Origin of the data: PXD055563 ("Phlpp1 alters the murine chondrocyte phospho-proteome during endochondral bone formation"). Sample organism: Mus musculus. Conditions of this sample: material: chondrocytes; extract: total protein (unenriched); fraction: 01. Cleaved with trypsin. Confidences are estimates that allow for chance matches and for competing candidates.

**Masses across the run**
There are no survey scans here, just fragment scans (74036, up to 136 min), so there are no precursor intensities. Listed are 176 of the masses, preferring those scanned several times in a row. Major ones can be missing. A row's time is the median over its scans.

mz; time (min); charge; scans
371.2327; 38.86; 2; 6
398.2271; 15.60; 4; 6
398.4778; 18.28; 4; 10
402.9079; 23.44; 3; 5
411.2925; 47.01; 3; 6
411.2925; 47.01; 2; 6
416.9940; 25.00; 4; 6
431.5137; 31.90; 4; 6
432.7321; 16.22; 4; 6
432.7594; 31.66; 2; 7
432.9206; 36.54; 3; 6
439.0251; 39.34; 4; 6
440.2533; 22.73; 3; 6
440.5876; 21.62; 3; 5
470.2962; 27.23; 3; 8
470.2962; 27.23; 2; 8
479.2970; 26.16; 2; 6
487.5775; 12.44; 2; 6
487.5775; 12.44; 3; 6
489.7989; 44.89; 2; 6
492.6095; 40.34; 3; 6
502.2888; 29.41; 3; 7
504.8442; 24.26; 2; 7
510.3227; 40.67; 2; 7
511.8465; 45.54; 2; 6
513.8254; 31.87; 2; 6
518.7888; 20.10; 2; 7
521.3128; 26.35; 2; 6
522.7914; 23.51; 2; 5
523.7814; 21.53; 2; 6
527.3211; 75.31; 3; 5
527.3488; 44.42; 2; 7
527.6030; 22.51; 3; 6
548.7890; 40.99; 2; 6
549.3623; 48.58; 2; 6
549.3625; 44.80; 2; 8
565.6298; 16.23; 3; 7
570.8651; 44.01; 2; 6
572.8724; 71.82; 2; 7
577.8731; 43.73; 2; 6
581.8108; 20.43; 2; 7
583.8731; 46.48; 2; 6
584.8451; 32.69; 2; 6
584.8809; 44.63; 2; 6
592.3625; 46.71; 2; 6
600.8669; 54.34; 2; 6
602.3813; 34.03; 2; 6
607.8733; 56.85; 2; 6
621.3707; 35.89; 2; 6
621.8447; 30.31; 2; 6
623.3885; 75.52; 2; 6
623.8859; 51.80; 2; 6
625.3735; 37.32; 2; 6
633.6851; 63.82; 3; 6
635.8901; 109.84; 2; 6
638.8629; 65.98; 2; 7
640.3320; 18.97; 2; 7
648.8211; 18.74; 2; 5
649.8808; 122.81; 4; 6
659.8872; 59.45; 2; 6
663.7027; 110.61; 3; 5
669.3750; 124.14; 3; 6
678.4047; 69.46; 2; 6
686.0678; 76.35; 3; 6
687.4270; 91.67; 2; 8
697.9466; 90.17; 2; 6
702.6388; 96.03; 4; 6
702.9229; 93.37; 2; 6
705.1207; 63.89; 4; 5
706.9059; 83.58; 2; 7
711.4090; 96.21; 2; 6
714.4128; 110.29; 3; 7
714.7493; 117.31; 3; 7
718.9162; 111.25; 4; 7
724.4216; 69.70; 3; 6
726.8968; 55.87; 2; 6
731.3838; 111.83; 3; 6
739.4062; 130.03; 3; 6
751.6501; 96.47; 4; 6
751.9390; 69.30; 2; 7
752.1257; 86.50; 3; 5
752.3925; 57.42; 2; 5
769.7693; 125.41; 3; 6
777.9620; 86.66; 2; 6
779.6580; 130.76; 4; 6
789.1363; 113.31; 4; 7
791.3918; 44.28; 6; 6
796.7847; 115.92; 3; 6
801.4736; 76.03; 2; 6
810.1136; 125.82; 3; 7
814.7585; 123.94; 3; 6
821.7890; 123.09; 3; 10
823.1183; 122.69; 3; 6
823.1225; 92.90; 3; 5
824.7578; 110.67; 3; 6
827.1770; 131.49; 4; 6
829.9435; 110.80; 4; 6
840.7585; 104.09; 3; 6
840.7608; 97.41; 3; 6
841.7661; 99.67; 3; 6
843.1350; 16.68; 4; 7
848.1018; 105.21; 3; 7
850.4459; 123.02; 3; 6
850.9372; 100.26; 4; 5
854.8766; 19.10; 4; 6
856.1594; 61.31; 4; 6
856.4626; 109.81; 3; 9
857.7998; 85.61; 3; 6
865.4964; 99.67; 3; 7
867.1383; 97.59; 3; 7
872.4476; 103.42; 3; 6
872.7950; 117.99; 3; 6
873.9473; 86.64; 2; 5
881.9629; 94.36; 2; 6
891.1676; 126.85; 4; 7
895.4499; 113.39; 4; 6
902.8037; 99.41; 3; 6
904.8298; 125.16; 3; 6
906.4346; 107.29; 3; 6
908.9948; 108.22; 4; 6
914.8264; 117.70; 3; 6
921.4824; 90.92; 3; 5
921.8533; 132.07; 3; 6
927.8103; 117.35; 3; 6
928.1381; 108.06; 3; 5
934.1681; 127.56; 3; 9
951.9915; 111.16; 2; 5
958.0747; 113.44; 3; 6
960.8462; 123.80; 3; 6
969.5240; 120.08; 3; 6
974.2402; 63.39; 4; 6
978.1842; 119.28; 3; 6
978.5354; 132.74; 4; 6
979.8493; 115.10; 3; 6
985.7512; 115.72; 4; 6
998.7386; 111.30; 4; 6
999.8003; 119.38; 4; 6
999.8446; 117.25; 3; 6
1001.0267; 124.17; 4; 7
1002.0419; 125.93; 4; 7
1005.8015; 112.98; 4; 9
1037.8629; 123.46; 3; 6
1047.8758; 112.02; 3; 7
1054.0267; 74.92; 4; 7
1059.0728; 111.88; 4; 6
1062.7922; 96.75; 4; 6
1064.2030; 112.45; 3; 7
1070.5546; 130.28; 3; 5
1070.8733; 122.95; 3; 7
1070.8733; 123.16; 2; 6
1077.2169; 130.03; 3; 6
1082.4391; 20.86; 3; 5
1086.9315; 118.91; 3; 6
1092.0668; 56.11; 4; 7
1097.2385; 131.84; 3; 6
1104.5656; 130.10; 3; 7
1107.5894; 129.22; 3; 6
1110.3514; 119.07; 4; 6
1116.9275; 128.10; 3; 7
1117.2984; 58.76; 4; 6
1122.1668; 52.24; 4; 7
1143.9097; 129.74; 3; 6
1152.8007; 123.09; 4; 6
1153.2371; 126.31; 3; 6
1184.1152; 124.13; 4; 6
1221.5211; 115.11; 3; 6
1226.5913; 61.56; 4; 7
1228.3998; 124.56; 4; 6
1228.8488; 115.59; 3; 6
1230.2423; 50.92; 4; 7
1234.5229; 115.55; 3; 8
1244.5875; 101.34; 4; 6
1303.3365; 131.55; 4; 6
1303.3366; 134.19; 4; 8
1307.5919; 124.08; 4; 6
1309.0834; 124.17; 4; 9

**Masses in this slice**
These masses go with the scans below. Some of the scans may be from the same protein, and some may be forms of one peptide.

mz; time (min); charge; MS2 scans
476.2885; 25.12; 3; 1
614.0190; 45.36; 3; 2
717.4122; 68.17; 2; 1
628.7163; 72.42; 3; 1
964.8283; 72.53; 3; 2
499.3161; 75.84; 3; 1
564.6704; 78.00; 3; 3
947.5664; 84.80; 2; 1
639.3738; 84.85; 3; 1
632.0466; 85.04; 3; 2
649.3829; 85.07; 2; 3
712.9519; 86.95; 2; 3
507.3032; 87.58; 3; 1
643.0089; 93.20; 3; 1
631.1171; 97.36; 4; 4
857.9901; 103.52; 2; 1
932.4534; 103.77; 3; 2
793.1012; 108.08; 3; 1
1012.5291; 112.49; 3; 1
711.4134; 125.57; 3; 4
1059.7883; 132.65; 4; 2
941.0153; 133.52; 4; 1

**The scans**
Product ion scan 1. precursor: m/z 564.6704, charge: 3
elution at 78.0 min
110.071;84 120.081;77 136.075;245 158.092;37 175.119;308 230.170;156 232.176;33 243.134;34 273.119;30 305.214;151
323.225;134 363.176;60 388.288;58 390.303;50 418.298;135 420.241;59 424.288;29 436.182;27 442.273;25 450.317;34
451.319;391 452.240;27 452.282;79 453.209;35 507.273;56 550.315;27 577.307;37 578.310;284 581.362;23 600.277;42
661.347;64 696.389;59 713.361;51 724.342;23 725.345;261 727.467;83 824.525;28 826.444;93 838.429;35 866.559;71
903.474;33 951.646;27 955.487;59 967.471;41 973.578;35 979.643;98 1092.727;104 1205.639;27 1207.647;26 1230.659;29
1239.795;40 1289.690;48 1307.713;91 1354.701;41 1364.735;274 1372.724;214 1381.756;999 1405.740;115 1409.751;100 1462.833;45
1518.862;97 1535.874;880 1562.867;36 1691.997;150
Rank 1: [TMTpro]-K[TMTpro]EILFYDR - 99%
From: RNA cytosine C(5)-methyltransferase NSUN2 (Nsun2, Q1HFZ0)
Peak labels:
- 120.081: F immonium
- 136.075: Y immonium
- 158.092: y1-NH3
- 175.119: y1
- 273.119: y2-NH3
- 305.214: cleaved tag
- 436.182: y3-NH3
- 453.209: y3
- 600.277: y4
- 713.361: y5
- 826.444: y6
- 866.559: b2
- 951.646: a3
- 955.487: y7
- 979.643: b3
- 1092.727: b4
- 1239.795: b5
- 1691.997: precursor
Apparently also in the isolation window: [TMTpro]-DSAM[Oxidation]LEYLK[TMTpro]/3 at m/z 565.32, with y1 451.319, b2 507.273, b3 578.310, b4 725.345, y3 727.467, b5 838.429, b6 967.471

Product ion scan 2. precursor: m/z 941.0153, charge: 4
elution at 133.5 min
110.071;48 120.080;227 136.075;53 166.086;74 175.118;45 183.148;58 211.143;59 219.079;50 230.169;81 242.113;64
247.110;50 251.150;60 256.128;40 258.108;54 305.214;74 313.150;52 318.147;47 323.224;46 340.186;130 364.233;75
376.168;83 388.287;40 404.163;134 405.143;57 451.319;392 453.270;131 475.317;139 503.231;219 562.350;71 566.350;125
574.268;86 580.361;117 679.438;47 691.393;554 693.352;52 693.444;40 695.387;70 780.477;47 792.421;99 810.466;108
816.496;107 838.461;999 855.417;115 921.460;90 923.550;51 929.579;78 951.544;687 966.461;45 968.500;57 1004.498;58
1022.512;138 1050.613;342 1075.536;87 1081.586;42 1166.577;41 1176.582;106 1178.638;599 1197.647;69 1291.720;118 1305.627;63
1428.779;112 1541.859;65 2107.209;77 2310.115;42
Rank 1: [TMTpro]-GISEFIVM[Oxidation]AADAEPLEIILHLPLLC[Carbamidomethyl]EDK[TMTpro] - 99%
From: NHP2-like protein 1 (Snu13, Q9D0T1)
Peak labels:
- 110.071: H immonium
- 120.080: F immonium
- 183.148: int(PL-CO)
- 211.143: int(PL)
- 219.079: int(M[Oxidation]A)
- 247.110: int(VM[Oxidation])
- 251.150: int(LH)
- 258.108: int(AAD)
- 305.214: cleaved tag
- 318.147: int(VM[Oxidation]A)
- 340.186: int(EPL)
- 364.233: int(ILH)
- 405.143: int(M[Oxidation]AAD)
- 451.319: y1
- 453.270: int(PLEI)
- 475.317: b2
- 562.350: b3
- 566.350: y2
- 679.438: int(PLEIIL)
- 691.393: b4
- 695.387: y3
- 810.466: a5
- 838.461: b5
- 855.417: y4
- 923.550: a6
- 951.544: b6
- 968.500: y5
- 1050.613: b7
- 1081.586: y6
- 1178.638: y7
- 1197.647: b8
- 1291.720: y8
- 1428.779: y9
- 1541.859: y10
- 2107.209: y15

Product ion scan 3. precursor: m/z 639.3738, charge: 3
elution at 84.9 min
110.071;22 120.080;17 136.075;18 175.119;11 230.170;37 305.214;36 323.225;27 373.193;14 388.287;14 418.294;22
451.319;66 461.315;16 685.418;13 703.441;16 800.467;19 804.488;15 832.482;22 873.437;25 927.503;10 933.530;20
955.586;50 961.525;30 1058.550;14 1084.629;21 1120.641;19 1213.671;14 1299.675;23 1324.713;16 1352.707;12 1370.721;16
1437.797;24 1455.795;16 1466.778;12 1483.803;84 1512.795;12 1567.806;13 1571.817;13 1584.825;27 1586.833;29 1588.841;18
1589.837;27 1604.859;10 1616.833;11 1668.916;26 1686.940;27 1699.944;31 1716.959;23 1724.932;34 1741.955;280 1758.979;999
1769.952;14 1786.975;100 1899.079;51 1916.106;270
Rank 1: not identified

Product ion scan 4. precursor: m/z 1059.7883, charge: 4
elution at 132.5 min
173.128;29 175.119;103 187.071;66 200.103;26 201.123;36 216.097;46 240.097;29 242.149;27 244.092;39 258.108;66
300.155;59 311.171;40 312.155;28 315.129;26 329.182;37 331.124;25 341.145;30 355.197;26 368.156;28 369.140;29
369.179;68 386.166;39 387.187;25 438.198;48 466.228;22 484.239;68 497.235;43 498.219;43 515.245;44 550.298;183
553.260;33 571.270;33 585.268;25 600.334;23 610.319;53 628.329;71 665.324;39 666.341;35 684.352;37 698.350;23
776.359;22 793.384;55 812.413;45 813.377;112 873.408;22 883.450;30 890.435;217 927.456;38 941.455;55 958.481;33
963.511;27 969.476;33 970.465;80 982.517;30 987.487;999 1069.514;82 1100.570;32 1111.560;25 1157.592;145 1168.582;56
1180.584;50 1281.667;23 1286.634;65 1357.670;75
Rank 1: QSLGELPGTVESLQEQVLSLLSQDQAQAEGLPPQDFLDR - 90%
From: Cytoskeleton-associated protein 4 (Ckap4, Q8BMK4)
Peak labels:
- 173.128: int(SL-CO)
- 175.119: y1
- 187.071: int(GE)
- 200.103: int(QA)
- 201.123: int(SL)
- 216.097: b2
- 240.097: int(QE-H2O)
- 242.149: int(LQ)
- 244.092: int(QD)
- 258.108: int(QE)
- 300.155: int(LGE)
- 311.171: b3-H2O
- 312.155: b3-NH3
- 315.129: int(DQA)
- 329.182: b3
- 331.124: int(SQD)
- 341.145: int(PQD)
- 355.197: int(PGTV)
- 368.156: int(QEQ-H2O)
- 369.179: b4-NH3
- 386.166: int(QEQ)
- 387.187: int(SLGE)
- 438.198: int(PPQD)
- 484.239: int(PGTVE)
- 497.235: b5-H2O
- 498.219: b5-NH3
- 515.245: b5
- 550.298: y4
- 571.270: int(PGTVES)
- 585.268: int(PPQDF)
- 600.334: a6
- 610.319: b6-H2O
- 628.329: b6
- 665.324: y5
- 698.350: int(PPQDFL)
- 776.359: y6-NH3
- 793.384: y6
- 873.408: y7-NH3
- 883.450: b9
- 890.435: y7
- 969.476: y8-H2O
- 970.465: y8-NH3
- 982.517: b10
- 987.487: y8
- 1100.570: y9
- 1111.560: b11
- 1157.592: y10
- 1180.584: b12-H2O
- 1286.634: y11
- 1357.670: y12

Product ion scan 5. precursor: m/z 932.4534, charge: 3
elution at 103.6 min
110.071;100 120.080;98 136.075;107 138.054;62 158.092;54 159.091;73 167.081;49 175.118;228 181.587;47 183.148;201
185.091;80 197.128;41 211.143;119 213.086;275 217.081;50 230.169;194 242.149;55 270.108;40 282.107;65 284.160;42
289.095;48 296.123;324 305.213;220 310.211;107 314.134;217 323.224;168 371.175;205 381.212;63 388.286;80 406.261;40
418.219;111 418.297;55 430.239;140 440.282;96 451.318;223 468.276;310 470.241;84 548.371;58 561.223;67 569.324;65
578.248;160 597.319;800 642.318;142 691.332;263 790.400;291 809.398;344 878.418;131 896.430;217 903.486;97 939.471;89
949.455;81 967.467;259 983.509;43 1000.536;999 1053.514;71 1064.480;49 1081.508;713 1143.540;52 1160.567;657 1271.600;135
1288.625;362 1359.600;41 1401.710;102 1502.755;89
Rank 1: [TMTpro]-YEPDSANPDTLQC[Carbamidomethyl]PIVLC[Carbamidomethyl]GWR - 99%
From: RNA cytosine C(5)-methyltransferase NSUN2 (Nsun2, Q1HFZ0)
Peak labels:
- 136.075: Y immonium
- 158.092: y1-NH3
- 159.091: W immonium
- 175.118: y1
- 183.148: int(PI-CO)
- 185.091: int(PD-CO)
- 211.143: int(PI)
- 213.086: int(PD)
- 217.081: int(DT)
- 242.149: int(LQ)
- 289.095: int(QC[Carbamidomethyl])
- 296.123: int(PDT-H2O)
- 305.213: cleaved tag
- 310.211: int(PIV)
- 314.134: int(PDT)
- 371.175: int(C[Carbamidomethyl]PI)
- 418.219: y3
- 440.282: a1
- 468.276: b1
- 470.241: int(C[Carbamidomethyl]PIV)
- 561.223: y4-NH3
- 569.324: a2
- 578.248: y4
- 597.319: b2
- 691.332: y5
- 790.400: y6
- 809.398: b4
- 878.418: b5-H2O
- 896.430: b5
- 903.486: y7
- 939.471: a6
- 949.455: b6-H2O
- 967.467: b6
- 983.509: y8-NH3
- 1000.536: y8
- 1053.514: a7
- 1064.480: b7-NH3
- 1081.508: b7
- 1143.540: y9-NH3
- 1160.567: y9
- 1271.600: y10-NH3
- 1288.625: y10
- 1401.710: y11
- 1502.755: y12

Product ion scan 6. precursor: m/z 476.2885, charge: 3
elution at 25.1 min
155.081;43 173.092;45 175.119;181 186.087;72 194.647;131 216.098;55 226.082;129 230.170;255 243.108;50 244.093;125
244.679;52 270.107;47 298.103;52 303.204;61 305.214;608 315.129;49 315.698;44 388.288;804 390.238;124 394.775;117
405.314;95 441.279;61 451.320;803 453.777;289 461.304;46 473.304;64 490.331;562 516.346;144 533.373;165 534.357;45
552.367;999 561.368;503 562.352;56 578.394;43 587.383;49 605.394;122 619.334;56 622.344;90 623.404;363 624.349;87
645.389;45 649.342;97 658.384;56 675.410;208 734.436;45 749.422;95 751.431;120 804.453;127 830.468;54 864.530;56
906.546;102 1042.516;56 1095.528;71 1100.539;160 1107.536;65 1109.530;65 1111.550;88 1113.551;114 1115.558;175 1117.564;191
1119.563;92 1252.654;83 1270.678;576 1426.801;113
Rank 1: K[TMTpro]GANEATK[TMTpro] - 85%; alternatively [TMTpro]-KGANEATK[TMTpro] - 10%
From: NHP2-like protein 1 (Snu13, Q9D0T1)
Peak labels (first sequence):
- 155.081: int(AT-H2O)
- 173.092: int(AT)
- 186.087: int(AN)
- 216.098: int(NE-CO)
- 226.082: int(NE-H2O)
- 243.108: int(GAN)
- 244.093: int(NE)
- 303.204: y3-H2O^2
- 305.214: cleaved tag
- 315.129: int(ANE)
- 405.314: a1
- 451.320: y1
- 473.304: b2-NH3
- 490.331: b2
- 533.373: a3
- 534.357: y2-H2O
- 552.367: y2
- 561.368: b3
- 605.394: y3-H2O
- 623.404: y3
- 658.384: b4-NH3
- 675.410: b4
- 734.436: y4-H2O
- 804.453: b5

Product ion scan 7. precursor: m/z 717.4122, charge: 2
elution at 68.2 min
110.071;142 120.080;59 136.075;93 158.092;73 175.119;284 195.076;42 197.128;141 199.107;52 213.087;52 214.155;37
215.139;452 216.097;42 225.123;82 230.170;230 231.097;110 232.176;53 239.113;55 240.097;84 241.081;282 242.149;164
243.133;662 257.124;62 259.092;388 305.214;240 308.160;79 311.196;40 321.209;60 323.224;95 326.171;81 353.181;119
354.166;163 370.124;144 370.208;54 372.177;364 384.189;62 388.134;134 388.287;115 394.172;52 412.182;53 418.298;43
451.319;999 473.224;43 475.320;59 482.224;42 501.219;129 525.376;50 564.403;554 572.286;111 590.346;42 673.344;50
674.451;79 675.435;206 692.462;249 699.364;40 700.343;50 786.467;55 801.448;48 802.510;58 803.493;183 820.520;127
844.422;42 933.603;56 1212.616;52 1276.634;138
Rank 1: LEEELQQLK[TMTpro] - 99%
From: Cytoskeleton-associated protein 4 (Ckap4, Q8BMK4)
Peak labels:
- 214.155: int(LQ-CO)
- 215.139: a2
- 225.123: b2-H2O
- 231.097: int(EE-CO)
- 241.081: int(EE-H2O)
- 242.149: int(LQ)
- 243.133: b2
- 257.124: int(QQ)
- 259.092: int(EE)
- 305.214: cleaved tag
- 354.166: b3-H2O
- 370.124: int(EEE-H2O)
- 370.208: int(LQQ)
- 372.177: b3
- 388.134: int(EEE)
- 451.319: y1
- 473.224: a4
- 501.219: b4
- 564.403: y2
- 674.451: y3-H2O
- 675.435: y3-NH3
- 692.462: y3
- 802.510: y4-H2O
- 803.493: y4-NH3
- 820.520: y4
- 933.603: y5

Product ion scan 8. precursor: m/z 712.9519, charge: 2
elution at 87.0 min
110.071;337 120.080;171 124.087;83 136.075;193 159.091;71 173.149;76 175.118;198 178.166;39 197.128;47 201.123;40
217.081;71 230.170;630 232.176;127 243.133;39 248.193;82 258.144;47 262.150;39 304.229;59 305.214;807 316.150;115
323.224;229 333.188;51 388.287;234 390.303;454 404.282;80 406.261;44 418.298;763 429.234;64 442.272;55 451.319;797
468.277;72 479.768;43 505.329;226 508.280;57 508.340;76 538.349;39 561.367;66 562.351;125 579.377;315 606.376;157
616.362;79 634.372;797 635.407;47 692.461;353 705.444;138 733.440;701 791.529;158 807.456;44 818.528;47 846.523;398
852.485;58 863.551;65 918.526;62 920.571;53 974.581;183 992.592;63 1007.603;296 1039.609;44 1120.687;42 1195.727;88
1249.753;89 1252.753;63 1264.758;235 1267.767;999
Rank 1: [TMTpro]-ISEVLQK[TMTpro] - 99%
From: Cytoskeleton-associated protein 4 (Ckap4, Q8BMK4)
Peak labels:
- 217.081: int(SE)
- 305.214: cleaved tag
- 316.150: int(SEV)
- 390.303: a1
- 418.298: b1
- 429.234: int(SEVL)
- 451.319: y1
- 505.329: b2
- 561.367: y2-H2O
- 562.351: y2-NH3
- 579.377: y2
- 606.376: a3
- 616.362: b3-H2O
- 634.372: b3
- 692.461: y3
- 705.444: a4
- 733.440: b4
- 791.529: y4
- 818.528: a5
- 846.523: b5
- 920.571: y5
- 974.581: b6
- 1007.603: y6

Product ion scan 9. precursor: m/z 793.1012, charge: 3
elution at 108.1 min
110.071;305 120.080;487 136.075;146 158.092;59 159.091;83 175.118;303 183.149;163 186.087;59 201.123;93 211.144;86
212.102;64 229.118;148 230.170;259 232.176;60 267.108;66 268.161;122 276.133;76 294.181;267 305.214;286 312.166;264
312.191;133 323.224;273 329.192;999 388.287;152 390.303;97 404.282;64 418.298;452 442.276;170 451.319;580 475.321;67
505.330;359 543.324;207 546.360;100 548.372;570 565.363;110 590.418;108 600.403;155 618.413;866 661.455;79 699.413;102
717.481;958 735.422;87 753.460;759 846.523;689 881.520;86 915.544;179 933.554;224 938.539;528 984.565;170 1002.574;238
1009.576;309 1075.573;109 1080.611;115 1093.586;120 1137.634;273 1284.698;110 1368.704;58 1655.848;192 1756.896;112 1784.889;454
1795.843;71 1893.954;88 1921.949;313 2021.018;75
Rank 1: [TMTpro]-ISIVESC[Carbamidomethyl]FGAAGQPLTIPGR - 99%
From: Pleckstrin homology domain-containing family F member 2 (Plekhf2, Q91WB4)
Peak labels:
- 120.080: F immonium
- 158.092: y1-NH3
- 175.118: y1
- 183.149: int(PL-CO)
- 186.087: int(GQ)
- 201.123: int(SI)
- 211.144: int(PL)
- 229.118: int(VE)
- 276.133: int(FGA)
- 294.181: int(PLT-H2O)
- 305.214: cleaved tag
- 312.166: y3-NH3
- 312.191: int(PLT)
- 329.192: y3
- 390.303: a1
- 418.298: b1
- 442.276: y4
- 505.330: b2
- 543.324: y5
- 590.418: a3
- 600.403: b3-H2O
- 618.413: b3
- 717.481: b4
- 753.460: y7
- 846.523: b5
- 881.520: y8
- 915.544: b6-H2O
- 933.554: b6
- 938.539: y9
- 1009.576: y10
- 1075.573: b7-H2O
- 1080.611: y11
- 1093.586: b7
- 1137.634: y12
- 1284.698: y13
- 1368.704: b10

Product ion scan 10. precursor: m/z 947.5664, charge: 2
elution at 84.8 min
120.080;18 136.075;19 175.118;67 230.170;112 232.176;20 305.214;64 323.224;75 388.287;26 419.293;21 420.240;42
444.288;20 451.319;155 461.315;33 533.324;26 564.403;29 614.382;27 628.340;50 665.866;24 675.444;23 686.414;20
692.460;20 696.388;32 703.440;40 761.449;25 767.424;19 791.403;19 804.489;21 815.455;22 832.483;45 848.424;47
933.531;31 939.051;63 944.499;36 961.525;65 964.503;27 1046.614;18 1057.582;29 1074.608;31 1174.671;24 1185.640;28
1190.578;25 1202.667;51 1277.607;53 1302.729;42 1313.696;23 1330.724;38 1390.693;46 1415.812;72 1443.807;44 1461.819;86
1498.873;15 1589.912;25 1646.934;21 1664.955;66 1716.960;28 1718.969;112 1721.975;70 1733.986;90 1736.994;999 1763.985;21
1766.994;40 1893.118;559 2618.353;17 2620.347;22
Compared with scan 7, the neutral mass is about 460.31 Da heavier. The peaks in common include scan 7's y1, y2 and y3. Moved by the same mass: that scan's b2 to 703.440 (b3 here), b3 to 832.483 (b4 here), b4 to 961.525 (b5 here).
Rank 1: [TMTpro]-RLEEELQQLK[TMTpro] - 99%
From: Cytoskeleton-associated protein 4 (Ckap4, Q8BMK4)
Peak labels:
- 305.214: cleaved tag
- 451.319: y1
- 461.315: b1
- 564.403: y2
- 665.866: b8^2
- 675.444: a3
- 686.414: b3-NH3
- 692.460: y3
- 703.440: b3
- 804.489: a4
- 815.455: b4-NH3
- 832.483: b4
- 933.531: a5
- 939.051: precursor-NH3^2
- 944.499: b5-NH3
- 961.525: b5
- 1046.614: a6
- 1057.582: b6-NH3
- 1074.608: b6
- 1174.671: y7-NH3
- 1185.640: b7-NH3
- 1202.667: b7
- 1302.729: y8-H2O
- 1313.696: b8-NH3
- 1330.724: b8
- 1415.812: y9-H2O
- 1443.807: b9

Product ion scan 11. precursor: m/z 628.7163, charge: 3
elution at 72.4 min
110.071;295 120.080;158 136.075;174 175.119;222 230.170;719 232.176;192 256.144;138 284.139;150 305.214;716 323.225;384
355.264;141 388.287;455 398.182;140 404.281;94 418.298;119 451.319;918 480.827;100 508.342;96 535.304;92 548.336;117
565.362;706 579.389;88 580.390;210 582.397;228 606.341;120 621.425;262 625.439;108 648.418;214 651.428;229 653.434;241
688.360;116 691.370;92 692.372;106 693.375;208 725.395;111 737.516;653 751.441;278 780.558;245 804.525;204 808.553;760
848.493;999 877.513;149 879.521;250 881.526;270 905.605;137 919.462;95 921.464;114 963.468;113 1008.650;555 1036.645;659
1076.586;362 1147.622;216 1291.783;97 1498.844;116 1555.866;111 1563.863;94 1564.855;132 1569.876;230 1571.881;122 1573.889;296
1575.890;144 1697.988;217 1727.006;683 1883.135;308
Rank 1: [TMTpro]-K[TMTpro]APMPWNK[TMTpro] - 99%
From: RNA cytosine C(5)-methyltransferase NSUN2 (Nsun2, Q1HFZ0)
Peak labels:
- 305.214: cleaved tag
- 398.182: int(PWN)
- 451.319: y1
- 548.336: y2-NH3
- 565.362: y2
- 737.516: b1
- 751.441: y3
- 780.558: a2
- 808.553: b2
- 848.493: y4
- 905.605: b3
- 1008.650: a4
- 1036.645: b4
- 1076.586: y6
- 1147.622: y7

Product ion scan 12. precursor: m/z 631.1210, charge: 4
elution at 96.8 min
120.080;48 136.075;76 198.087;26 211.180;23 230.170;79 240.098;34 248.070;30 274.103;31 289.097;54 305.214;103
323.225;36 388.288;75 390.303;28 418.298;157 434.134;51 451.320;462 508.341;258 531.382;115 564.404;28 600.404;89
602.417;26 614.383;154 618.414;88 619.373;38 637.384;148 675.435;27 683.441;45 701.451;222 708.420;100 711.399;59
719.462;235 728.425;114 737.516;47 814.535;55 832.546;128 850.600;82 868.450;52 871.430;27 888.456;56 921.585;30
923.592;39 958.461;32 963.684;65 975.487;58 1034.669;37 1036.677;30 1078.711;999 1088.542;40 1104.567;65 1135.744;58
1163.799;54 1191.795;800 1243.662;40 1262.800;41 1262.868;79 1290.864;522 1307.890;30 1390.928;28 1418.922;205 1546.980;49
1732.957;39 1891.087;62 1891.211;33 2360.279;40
Rank 1: [TMTpro]-K[TMTpro]LLDLVQQSC[Carbamidomethyl]NYK[TMTpro] - 99%
From: NHP2-like protein 1 (Snu13, Q9D0T1)
Peak labels:
- 136.075: Y immonium
- 248.070: int(SC[Carbamidomethyl])
- 305.214: cleaved tag
- 451.320: y1
- 614.383: y2
- 701.451: b7-NH3^2
- 711.399: y3-NH3
- 728.425: y3
- 737.516: b1
- 850.600: b2
- 871.430: y4-NH3
- 888.456: y4
- 958.461: y5-NH3
- 963.684: b3
- 975.487: y5
- 1078.711: b4
- 1163.799: a5
- 1191.795: b5
- 1262.868: a6
- 1290.864: b6
- 1390.928: a7
- 1418.922: b7
- 1546.980: b8

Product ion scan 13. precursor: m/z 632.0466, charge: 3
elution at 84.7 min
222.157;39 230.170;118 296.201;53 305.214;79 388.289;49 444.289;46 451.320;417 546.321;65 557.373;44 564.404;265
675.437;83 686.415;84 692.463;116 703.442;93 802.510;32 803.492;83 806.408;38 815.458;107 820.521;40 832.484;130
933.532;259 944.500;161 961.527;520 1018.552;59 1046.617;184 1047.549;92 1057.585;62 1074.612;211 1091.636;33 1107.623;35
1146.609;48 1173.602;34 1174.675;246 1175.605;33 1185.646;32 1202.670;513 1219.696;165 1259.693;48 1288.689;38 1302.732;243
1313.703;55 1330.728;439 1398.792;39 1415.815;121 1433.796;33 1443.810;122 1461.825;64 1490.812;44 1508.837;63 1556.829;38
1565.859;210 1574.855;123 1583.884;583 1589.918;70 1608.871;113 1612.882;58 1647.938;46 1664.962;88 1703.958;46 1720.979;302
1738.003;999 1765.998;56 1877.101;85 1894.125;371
Same neutral mass as scan 10, at another charge and at about the same time. Recurring here: that scan's b5, b6, b7, b8, b9, y1, y2 and y3.
Rank 1: [TMTpro]-RLEEELQQLK[TMTpro] - 99%
From: Cytoskeleton-associated protein 4 (Ckap4, Q8BMK4)
Peak labels:
- 305.214: cleaved tag
- 451.320: y1
- 557.373: b2-NH3
- 564.404: y2
- 686.415: b3-NH3
- 692.463: y3
- 703.442: b3
- 802.510: y4-H2O
- 803.492: y4-NH3
- 815.458: b4-NH3
- 820.521: y4
- 832.484: b4
- 933.532: a5
- 944.500: b5-NH3
- 961.527: b5
- 1046.617: a6
- 1057.585: b6-NH3
- 1074.612: b6
- 1174.675: a7
- 1185.646: b7-NH3
- 1202.670: b7
- 1302.732: y8-H2O
- 1313.703: b8-NH3
- 1330.728: b8
- 1415.815: y9-H2O
- 1443.810: b9
- 1894.125: precursor

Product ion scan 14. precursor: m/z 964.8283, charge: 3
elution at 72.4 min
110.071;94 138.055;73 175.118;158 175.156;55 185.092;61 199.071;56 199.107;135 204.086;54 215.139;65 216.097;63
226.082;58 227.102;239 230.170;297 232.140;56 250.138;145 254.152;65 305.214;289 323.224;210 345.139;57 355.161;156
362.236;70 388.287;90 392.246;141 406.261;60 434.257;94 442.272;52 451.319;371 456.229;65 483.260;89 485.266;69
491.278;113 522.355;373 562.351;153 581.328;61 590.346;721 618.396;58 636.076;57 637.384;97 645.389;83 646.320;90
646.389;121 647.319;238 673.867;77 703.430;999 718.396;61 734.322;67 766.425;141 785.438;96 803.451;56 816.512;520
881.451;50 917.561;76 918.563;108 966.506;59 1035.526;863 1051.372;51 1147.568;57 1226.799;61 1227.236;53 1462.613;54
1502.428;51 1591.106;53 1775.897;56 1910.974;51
Rank 1: [TMTpro]-EGVILTNENAASPEQPGDEDAK[TMTpro] - 99%
From: RNA cytosine C(5)-methyltransferase NSUN2 (Nsun2, Q1HFZ0)
Peak labels:
- 185.092: int(SP)
- 199.107: int(PE-CO)
- 215.139: int(LT)
- 216.097: int(TN)
- 227.102: int(PE)
- 305.214: cleaved tag
- 345.139: int(TNE)
- 355.161: int(PEQ)
- 406.261: a1
- 434.257: b1
- 451.319: y1
- 491.278: b2
- 522.355: y2
- 562.351: a3
- 590.346: b3
- 637.384: y3
- 703.430: b4
- 766.425: y4
- 816.512: b5
- 881.451: y5
- 917.561: b6
- 1035.526: y7

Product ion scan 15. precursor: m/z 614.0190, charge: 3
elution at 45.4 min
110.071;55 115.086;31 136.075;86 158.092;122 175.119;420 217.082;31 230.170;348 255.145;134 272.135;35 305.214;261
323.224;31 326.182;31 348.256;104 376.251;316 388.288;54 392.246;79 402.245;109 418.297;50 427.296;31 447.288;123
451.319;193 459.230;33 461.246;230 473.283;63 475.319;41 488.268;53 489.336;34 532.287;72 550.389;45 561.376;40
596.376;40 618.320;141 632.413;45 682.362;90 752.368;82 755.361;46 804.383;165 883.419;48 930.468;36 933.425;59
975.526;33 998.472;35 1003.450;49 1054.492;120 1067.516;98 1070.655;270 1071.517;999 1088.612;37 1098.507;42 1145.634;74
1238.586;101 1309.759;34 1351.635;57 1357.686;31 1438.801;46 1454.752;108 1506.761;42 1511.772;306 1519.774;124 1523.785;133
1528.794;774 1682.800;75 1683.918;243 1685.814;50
Rank 1: [TMTpro]-AVK[TMTpro]EGESELNR - 99%
From: Cytoskeleton-associated protein 4 (Ckap4, Q8BMK4)
Peak labels:
- 158.092: y1-NH3
- 175.119: y1
- 272.135: y2-NH3
- 305.214: cleaved tag
- 348.256: a1
- 376.251: b1
- 402.245: y3
- 475.319: b2
- 618.320: y5
- 804.383: y7
- 933.425: y8
- 1309.759: b7
- 1438.801: b8

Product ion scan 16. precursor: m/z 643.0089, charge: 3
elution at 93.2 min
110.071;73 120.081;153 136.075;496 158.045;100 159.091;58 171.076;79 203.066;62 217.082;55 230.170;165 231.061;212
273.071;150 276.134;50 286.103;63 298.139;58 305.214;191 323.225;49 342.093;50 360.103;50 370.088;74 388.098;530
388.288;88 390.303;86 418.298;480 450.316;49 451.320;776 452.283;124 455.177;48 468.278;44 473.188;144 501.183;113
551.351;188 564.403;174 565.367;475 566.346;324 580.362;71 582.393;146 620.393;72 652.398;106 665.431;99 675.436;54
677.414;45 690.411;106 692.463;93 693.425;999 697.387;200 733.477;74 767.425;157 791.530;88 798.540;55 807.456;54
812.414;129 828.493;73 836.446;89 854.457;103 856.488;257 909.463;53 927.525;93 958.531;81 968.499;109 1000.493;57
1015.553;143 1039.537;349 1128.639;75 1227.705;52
Rank 1: [TMTpro]-LFQYASTDMDK[TMTpro] - 99%
From: Myocyte-specific enhancer factor 2A (Mef2a, Q60929) (or a close relative)
Peak labels:
- 120.081: F immonium
- 136.075: Y immonium
- 217.082: int(TD)
- 276.134: int(FQ)
- 305.214: cleaved tag
- 390.303: a1
- 418.298: b1
- 451.320: y1
- 565.367: b2
- 566.346: y2
- 665.431: a3
- 693.425: b3
- 697.387: y3
- 812.414: y4
- 828.493: a4
- 856.488: b4
- 927.525: b5
- 1000.493: y6

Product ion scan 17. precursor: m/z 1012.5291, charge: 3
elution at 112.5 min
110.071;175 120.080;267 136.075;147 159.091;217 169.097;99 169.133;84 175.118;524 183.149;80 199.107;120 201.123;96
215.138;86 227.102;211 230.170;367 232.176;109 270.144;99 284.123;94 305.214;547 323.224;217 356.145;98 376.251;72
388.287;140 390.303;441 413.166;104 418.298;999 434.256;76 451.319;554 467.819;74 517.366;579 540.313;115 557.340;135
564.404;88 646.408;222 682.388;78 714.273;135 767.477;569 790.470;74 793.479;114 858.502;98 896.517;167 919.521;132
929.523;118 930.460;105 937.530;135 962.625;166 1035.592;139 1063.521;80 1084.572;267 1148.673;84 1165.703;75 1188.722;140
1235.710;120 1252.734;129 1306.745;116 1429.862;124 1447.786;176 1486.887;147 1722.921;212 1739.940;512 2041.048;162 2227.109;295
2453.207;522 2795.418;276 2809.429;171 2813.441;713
Rank 1: [TMTpro]-IVPEGEWDQFM[Oxidation]ESLREPLPATLR at M+2 - 60%; alternatively [TMTpro]-IVPEGEW[Oxidation]DQFMESLREPLPATLR at M+2 - 30%
From: RNA cytosine C(5)-methyltransferase NSUN2 (Nsun2, Q1HFZ0)
Peak labels (first sequence):
- 120.080: F immonium
- 159.091: W immonium
- 175.118: y1
- 270.144: int(PAT)
- 284.123: int(PEG)
- 305.214: cleaved tag
- 390.303: a1
- 413.166: int(PEGE)
- 418.298: b1
- 517.366: b2
- 540.313: y5-NH3
- 557.340: y5
- 682.388: y12-H2O^2
- 714.273: int(PEGEWD)
- 767.477: y7
- 896.517: y8
- 929.523: b6
- 1035.592: y9-NH3
- 1148.673: y10-NH3
- 1165.703: y10
- 1235.710: y11-NH3
- 1252.734: y11
- 1739.940: y15-CH4SO
- 2041.048: y17-CH4SO
- 2227.109: y19-CH4SO
- 2453.207: y21-CH4SO

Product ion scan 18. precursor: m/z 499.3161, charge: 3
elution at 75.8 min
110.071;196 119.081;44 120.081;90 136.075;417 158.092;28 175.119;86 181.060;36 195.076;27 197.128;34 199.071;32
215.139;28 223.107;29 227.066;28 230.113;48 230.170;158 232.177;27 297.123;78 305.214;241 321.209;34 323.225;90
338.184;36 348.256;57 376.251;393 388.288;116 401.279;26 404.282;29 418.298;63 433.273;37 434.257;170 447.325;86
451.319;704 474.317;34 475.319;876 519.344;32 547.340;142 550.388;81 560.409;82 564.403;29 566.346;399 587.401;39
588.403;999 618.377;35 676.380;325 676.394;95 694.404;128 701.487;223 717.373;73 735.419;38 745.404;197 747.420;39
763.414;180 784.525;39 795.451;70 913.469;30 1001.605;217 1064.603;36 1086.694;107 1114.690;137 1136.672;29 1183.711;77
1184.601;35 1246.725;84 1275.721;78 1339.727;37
Rank 1: [TMTpro]-AVLLTQDK[TMTpro] - 99%
From: tRNA (guanine(6)-N(2))-methyltransferase THUMP3 (Thumpd3, P97770)
Peak labels:
- 197.128: int(LT-H2O)
- 215.139: int(LT)
- 230.113: int(TQ)
- 305.214: cleaved tag
- 348.256: a1
- 376.251: b1
- 447.325: a2
- 451.319: y1
- 475.319: b2
- 560.409: a3
- 566.346: y2
- 588.403: b3
- 676.394: y3-H2O
- 694.404: y3
- 701.487: b4
- 784.525: b5-H2O
- 795.451: y4

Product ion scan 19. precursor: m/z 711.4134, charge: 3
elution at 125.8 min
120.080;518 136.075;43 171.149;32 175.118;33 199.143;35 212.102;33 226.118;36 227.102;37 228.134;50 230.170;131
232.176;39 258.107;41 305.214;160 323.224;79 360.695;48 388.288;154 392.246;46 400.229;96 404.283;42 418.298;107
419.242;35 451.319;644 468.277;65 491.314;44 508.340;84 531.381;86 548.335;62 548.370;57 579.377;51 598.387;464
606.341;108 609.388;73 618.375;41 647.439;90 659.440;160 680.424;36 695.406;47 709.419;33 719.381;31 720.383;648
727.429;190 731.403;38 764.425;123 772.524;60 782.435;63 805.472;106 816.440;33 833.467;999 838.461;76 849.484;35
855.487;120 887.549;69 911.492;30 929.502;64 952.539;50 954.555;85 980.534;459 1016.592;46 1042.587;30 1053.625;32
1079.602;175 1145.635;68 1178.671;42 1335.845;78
Rank 1: [TMTpro]-SVDNLFVVVQEFK[TMTpro] - 99%
From: tRNA (guanine(6)-N(2))-methyltransferase THUMP3 (Thumpd3, P97770)
Peak labels:
- 120.080: F immonium
- 171.149: int(VV-CO)
- 199.143: int(VV)
- 228.134: int(NL)
- 258.107: int(QE)
- 305.214: cleaved tag
- 392.246: b1
- 419.242: y4-H2O^2
- 451.319: y1
- 491.314: b2
- 598.387: y2
- 606.341: b3
- 709.419: y3-H2O
- 720.383: b4
- 727.429: y3
- 805.472: a5
- 816.440: b5-NH3
- 833.467: b5
- 838.461: y4-NH3
- 855.487: y4
- 952.539: a6
- 954.555: y5
- 980.534: b6
- 1053.625: y6
- 1079.602: b7
- 1178.671: b8

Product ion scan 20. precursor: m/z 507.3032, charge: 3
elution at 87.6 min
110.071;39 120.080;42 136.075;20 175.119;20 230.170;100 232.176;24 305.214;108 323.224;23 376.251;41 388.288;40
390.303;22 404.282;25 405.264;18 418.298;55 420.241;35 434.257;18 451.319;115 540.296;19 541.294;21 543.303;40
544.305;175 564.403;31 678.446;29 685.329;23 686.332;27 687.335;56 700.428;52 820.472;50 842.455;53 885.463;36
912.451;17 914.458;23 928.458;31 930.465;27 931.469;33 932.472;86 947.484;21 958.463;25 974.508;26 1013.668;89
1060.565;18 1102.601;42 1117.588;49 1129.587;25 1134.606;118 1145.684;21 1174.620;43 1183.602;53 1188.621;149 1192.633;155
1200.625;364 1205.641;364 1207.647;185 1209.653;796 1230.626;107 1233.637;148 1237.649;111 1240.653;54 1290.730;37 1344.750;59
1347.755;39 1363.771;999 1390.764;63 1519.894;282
Rank 1: [TMTpro]-LSSLDNLK[TMTpro], carrying a sodium ion in place of a proton (+21.982 Da) at an undetermined site - 40%
From: Cytoskeleton-associated protein 4 (Ckap4, Q8BMK4), if the peptide is right
Peak labels:
- 305.214: cleaved tag
- 390.303: a1
- 418.298: b1
- 451.319: y1
- 564.403: y2
- 678.446: y3
- 842.455: b5
- 1102.601: y7
- 1519.894: precursor

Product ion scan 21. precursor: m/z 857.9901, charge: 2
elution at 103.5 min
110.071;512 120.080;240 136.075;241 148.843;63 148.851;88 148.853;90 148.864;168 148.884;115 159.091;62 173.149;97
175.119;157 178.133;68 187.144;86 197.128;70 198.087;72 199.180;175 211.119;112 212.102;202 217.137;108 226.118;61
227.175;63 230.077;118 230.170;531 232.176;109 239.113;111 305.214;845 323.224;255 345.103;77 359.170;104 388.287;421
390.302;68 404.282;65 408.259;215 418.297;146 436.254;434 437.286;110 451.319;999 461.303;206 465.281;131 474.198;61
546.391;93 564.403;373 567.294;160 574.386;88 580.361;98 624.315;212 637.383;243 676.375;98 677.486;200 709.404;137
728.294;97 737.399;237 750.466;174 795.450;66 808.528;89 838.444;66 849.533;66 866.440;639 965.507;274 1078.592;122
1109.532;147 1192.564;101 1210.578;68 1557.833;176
Rank 1: [TMTpro]-MMGLEVLGEK[TMTpro] - 99%
From: RNA cytosine C(5)-methyltransferase NSUN2 (Nsun2, Q1HFZ0)
Peak labels:
- 305.214: cleaved tag
- 408.259: a1
- 436.254: b1
- 451.319: y1
- 567.294: b2
- 580.361: y2
- 624.315: b3
- 637.383: y3
- 709.404: a4
- 737.399: b4
- 750.466: y4
- 838.444: a5
- 849.533: y5
- 866.440: b5
- 965.507: b6
- 1078.592: b7

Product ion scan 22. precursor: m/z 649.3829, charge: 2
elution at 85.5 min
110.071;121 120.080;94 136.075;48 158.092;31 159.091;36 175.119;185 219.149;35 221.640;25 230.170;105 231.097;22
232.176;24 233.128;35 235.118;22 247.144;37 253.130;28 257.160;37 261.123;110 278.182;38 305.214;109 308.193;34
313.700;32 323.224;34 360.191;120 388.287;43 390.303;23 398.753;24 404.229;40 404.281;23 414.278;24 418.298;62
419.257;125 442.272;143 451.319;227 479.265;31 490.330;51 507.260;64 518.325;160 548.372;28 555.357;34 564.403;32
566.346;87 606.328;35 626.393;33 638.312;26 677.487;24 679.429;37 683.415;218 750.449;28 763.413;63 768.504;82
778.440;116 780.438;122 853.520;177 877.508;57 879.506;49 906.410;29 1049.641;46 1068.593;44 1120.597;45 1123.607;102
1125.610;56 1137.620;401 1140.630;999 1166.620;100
Rank 1: [TMTpro]-NVPYVFVR - 99%
From: NHP2-like protein 1 (Snu13, Q9D0T1)
Peak labels:
- 120.080: F immonium
- 136.075: Y immonium
- 158.092: y1-NH3
- 175.119: y1
- 257.160: y2-NH3
- 305.214: cleaved tag
- 360.191: int(VPY)
- 404.229: y3-NH3
- 419.257: b1
- 490.330: a2
- 507.260: int(PYVF)
- 518.325: b2
- 606.328: int(PYVFV)
- 750.449: a4
- 763.413: y6-NH3
- 778.440: b4
- 780.438: y6
- 877.508: b5
- 879.506: y7
Apparently also in the isolation window: [TMTpro]-HLAGLGLTEAIDK[TMTpro]/3 at m/z 649.39, with y1 451.319, b2 555.357, y2 566.346, b3 626.393, y3 679.429, b4 683.415, b6 853.520

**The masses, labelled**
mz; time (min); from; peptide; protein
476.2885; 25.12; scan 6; K[TMTpro]GANEATK[TMTpro] (site uncertain); Snu13
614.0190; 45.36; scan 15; [TMTpro]-AVK[TMTpro]EGESELNR; Ckap4
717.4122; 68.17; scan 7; LEEELQQLK[TMTpro]; Ckap4
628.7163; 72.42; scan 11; [TMTpro]-K[TMTpro]APMPWNK[TMTpro]; Nsun2
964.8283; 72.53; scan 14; [TMTpro]-EGVILTNENAASPEQPGDEDAK[TMTpro]; Nsun2
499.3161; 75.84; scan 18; [TMTpro]-AVLLTQDK[TMTpro]; Thumpd3
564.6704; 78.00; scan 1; [TMTpro]-K[TMTpro]EILFYDR; Nsun2
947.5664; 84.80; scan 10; [TMTpro]-RLEEELQQLK[TMTpro]; Ckap4
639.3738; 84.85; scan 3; no label; -
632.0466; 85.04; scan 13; [TMTpro]-RLEEELQQLK[TMTpro]; Ckap4
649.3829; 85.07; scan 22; [TMTpro]-NVPYVFVR; Snu13
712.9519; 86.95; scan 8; [TMTpro]-ISEVLQK[TMTpro]; Ckap4
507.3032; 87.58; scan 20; [TMTpro]-LSSLDNLK[TMTpro] + a sodium ion in place of a proton (+21.982 Da) (site open) (only a guess); Ckap4, if the peptide is right
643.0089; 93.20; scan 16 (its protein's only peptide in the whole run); [TMTpro]-LFQYASTDMDK[TMTpro]; Mef2a (or a close relative) (rests on one peptide)
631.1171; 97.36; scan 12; [TMTpro]-K[TMTpro]LLDLVQQSC[Carbamidomethyl]NYK[TMTpro]; Snu13
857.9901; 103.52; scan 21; [TMTpro]-MMGLEVLGEK[TMTpro]; Nsun2
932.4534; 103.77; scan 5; [TMTpro]-YEPDSANPDTLQC[Carbamidomethyl]PIVLC[Carbamidomethyl]GWR; Nsun2
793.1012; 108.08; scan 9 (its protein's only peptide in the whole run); [TMTpro]-ISIVESC[Carbamidomethyl]FGAAGQPLTIPGR; Plekhf2 (rests on one peptide)
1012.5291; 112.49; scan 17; [TMTpro]-IVPEGEWDQFM[Oxidation]ESLREPLPATLR at M+2 (site uncertain); Nsun2
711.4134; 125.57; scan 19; [TMTpro]-SVDNLFVVVQEFK[TMTpro]; Thumpd3
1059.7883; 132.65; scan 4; QSLGELPGTVESLQEQVLSLLSQDQAQAEGLPPQDFLDR; Ckap4
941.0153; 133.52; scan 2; [TMTpro]-GISEFIVM[Oxidation]AADAEPLEIILHLPLLC[Carbamidomethyl]EDK[TMTpro]; Snu13

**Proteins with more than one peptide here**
- Scans 1, 5, 11, 14, 17 and 21: 6 peptides of RNA cytosine C(5)-methyltransferase NSUN2 (Nsun2, Q1HFZ0). These scans cover residues 57-79, 257-264, 430-437, 660-680, 700-709 and 712-733 of its 757 residues.
- Scans 2, 6, 12 and 22: 4 peptides of NHP2-like protein 1 (Snu13, Q9D0T1). These scans cover residues 21-33, 37-44 and 49-84 of its 128 residues.
- Scans 4, 7, 8, 10, 13 and 15: 5 peptides of Cytoskeleton-associated protein 4 (Ckap4, Q8BMK4). These scans cover residues 168-185, 352-361 and 467-505 of its 575 residues. Scan 20 may belong here too.
- Scans 18 and 19: 2 peptides of tRNA (guanine(6)-N(2))-methyltransferase THUMP3 (Thumpd3, P97770). These scans cover residues 92-104 and 443-450 of its 505 residues.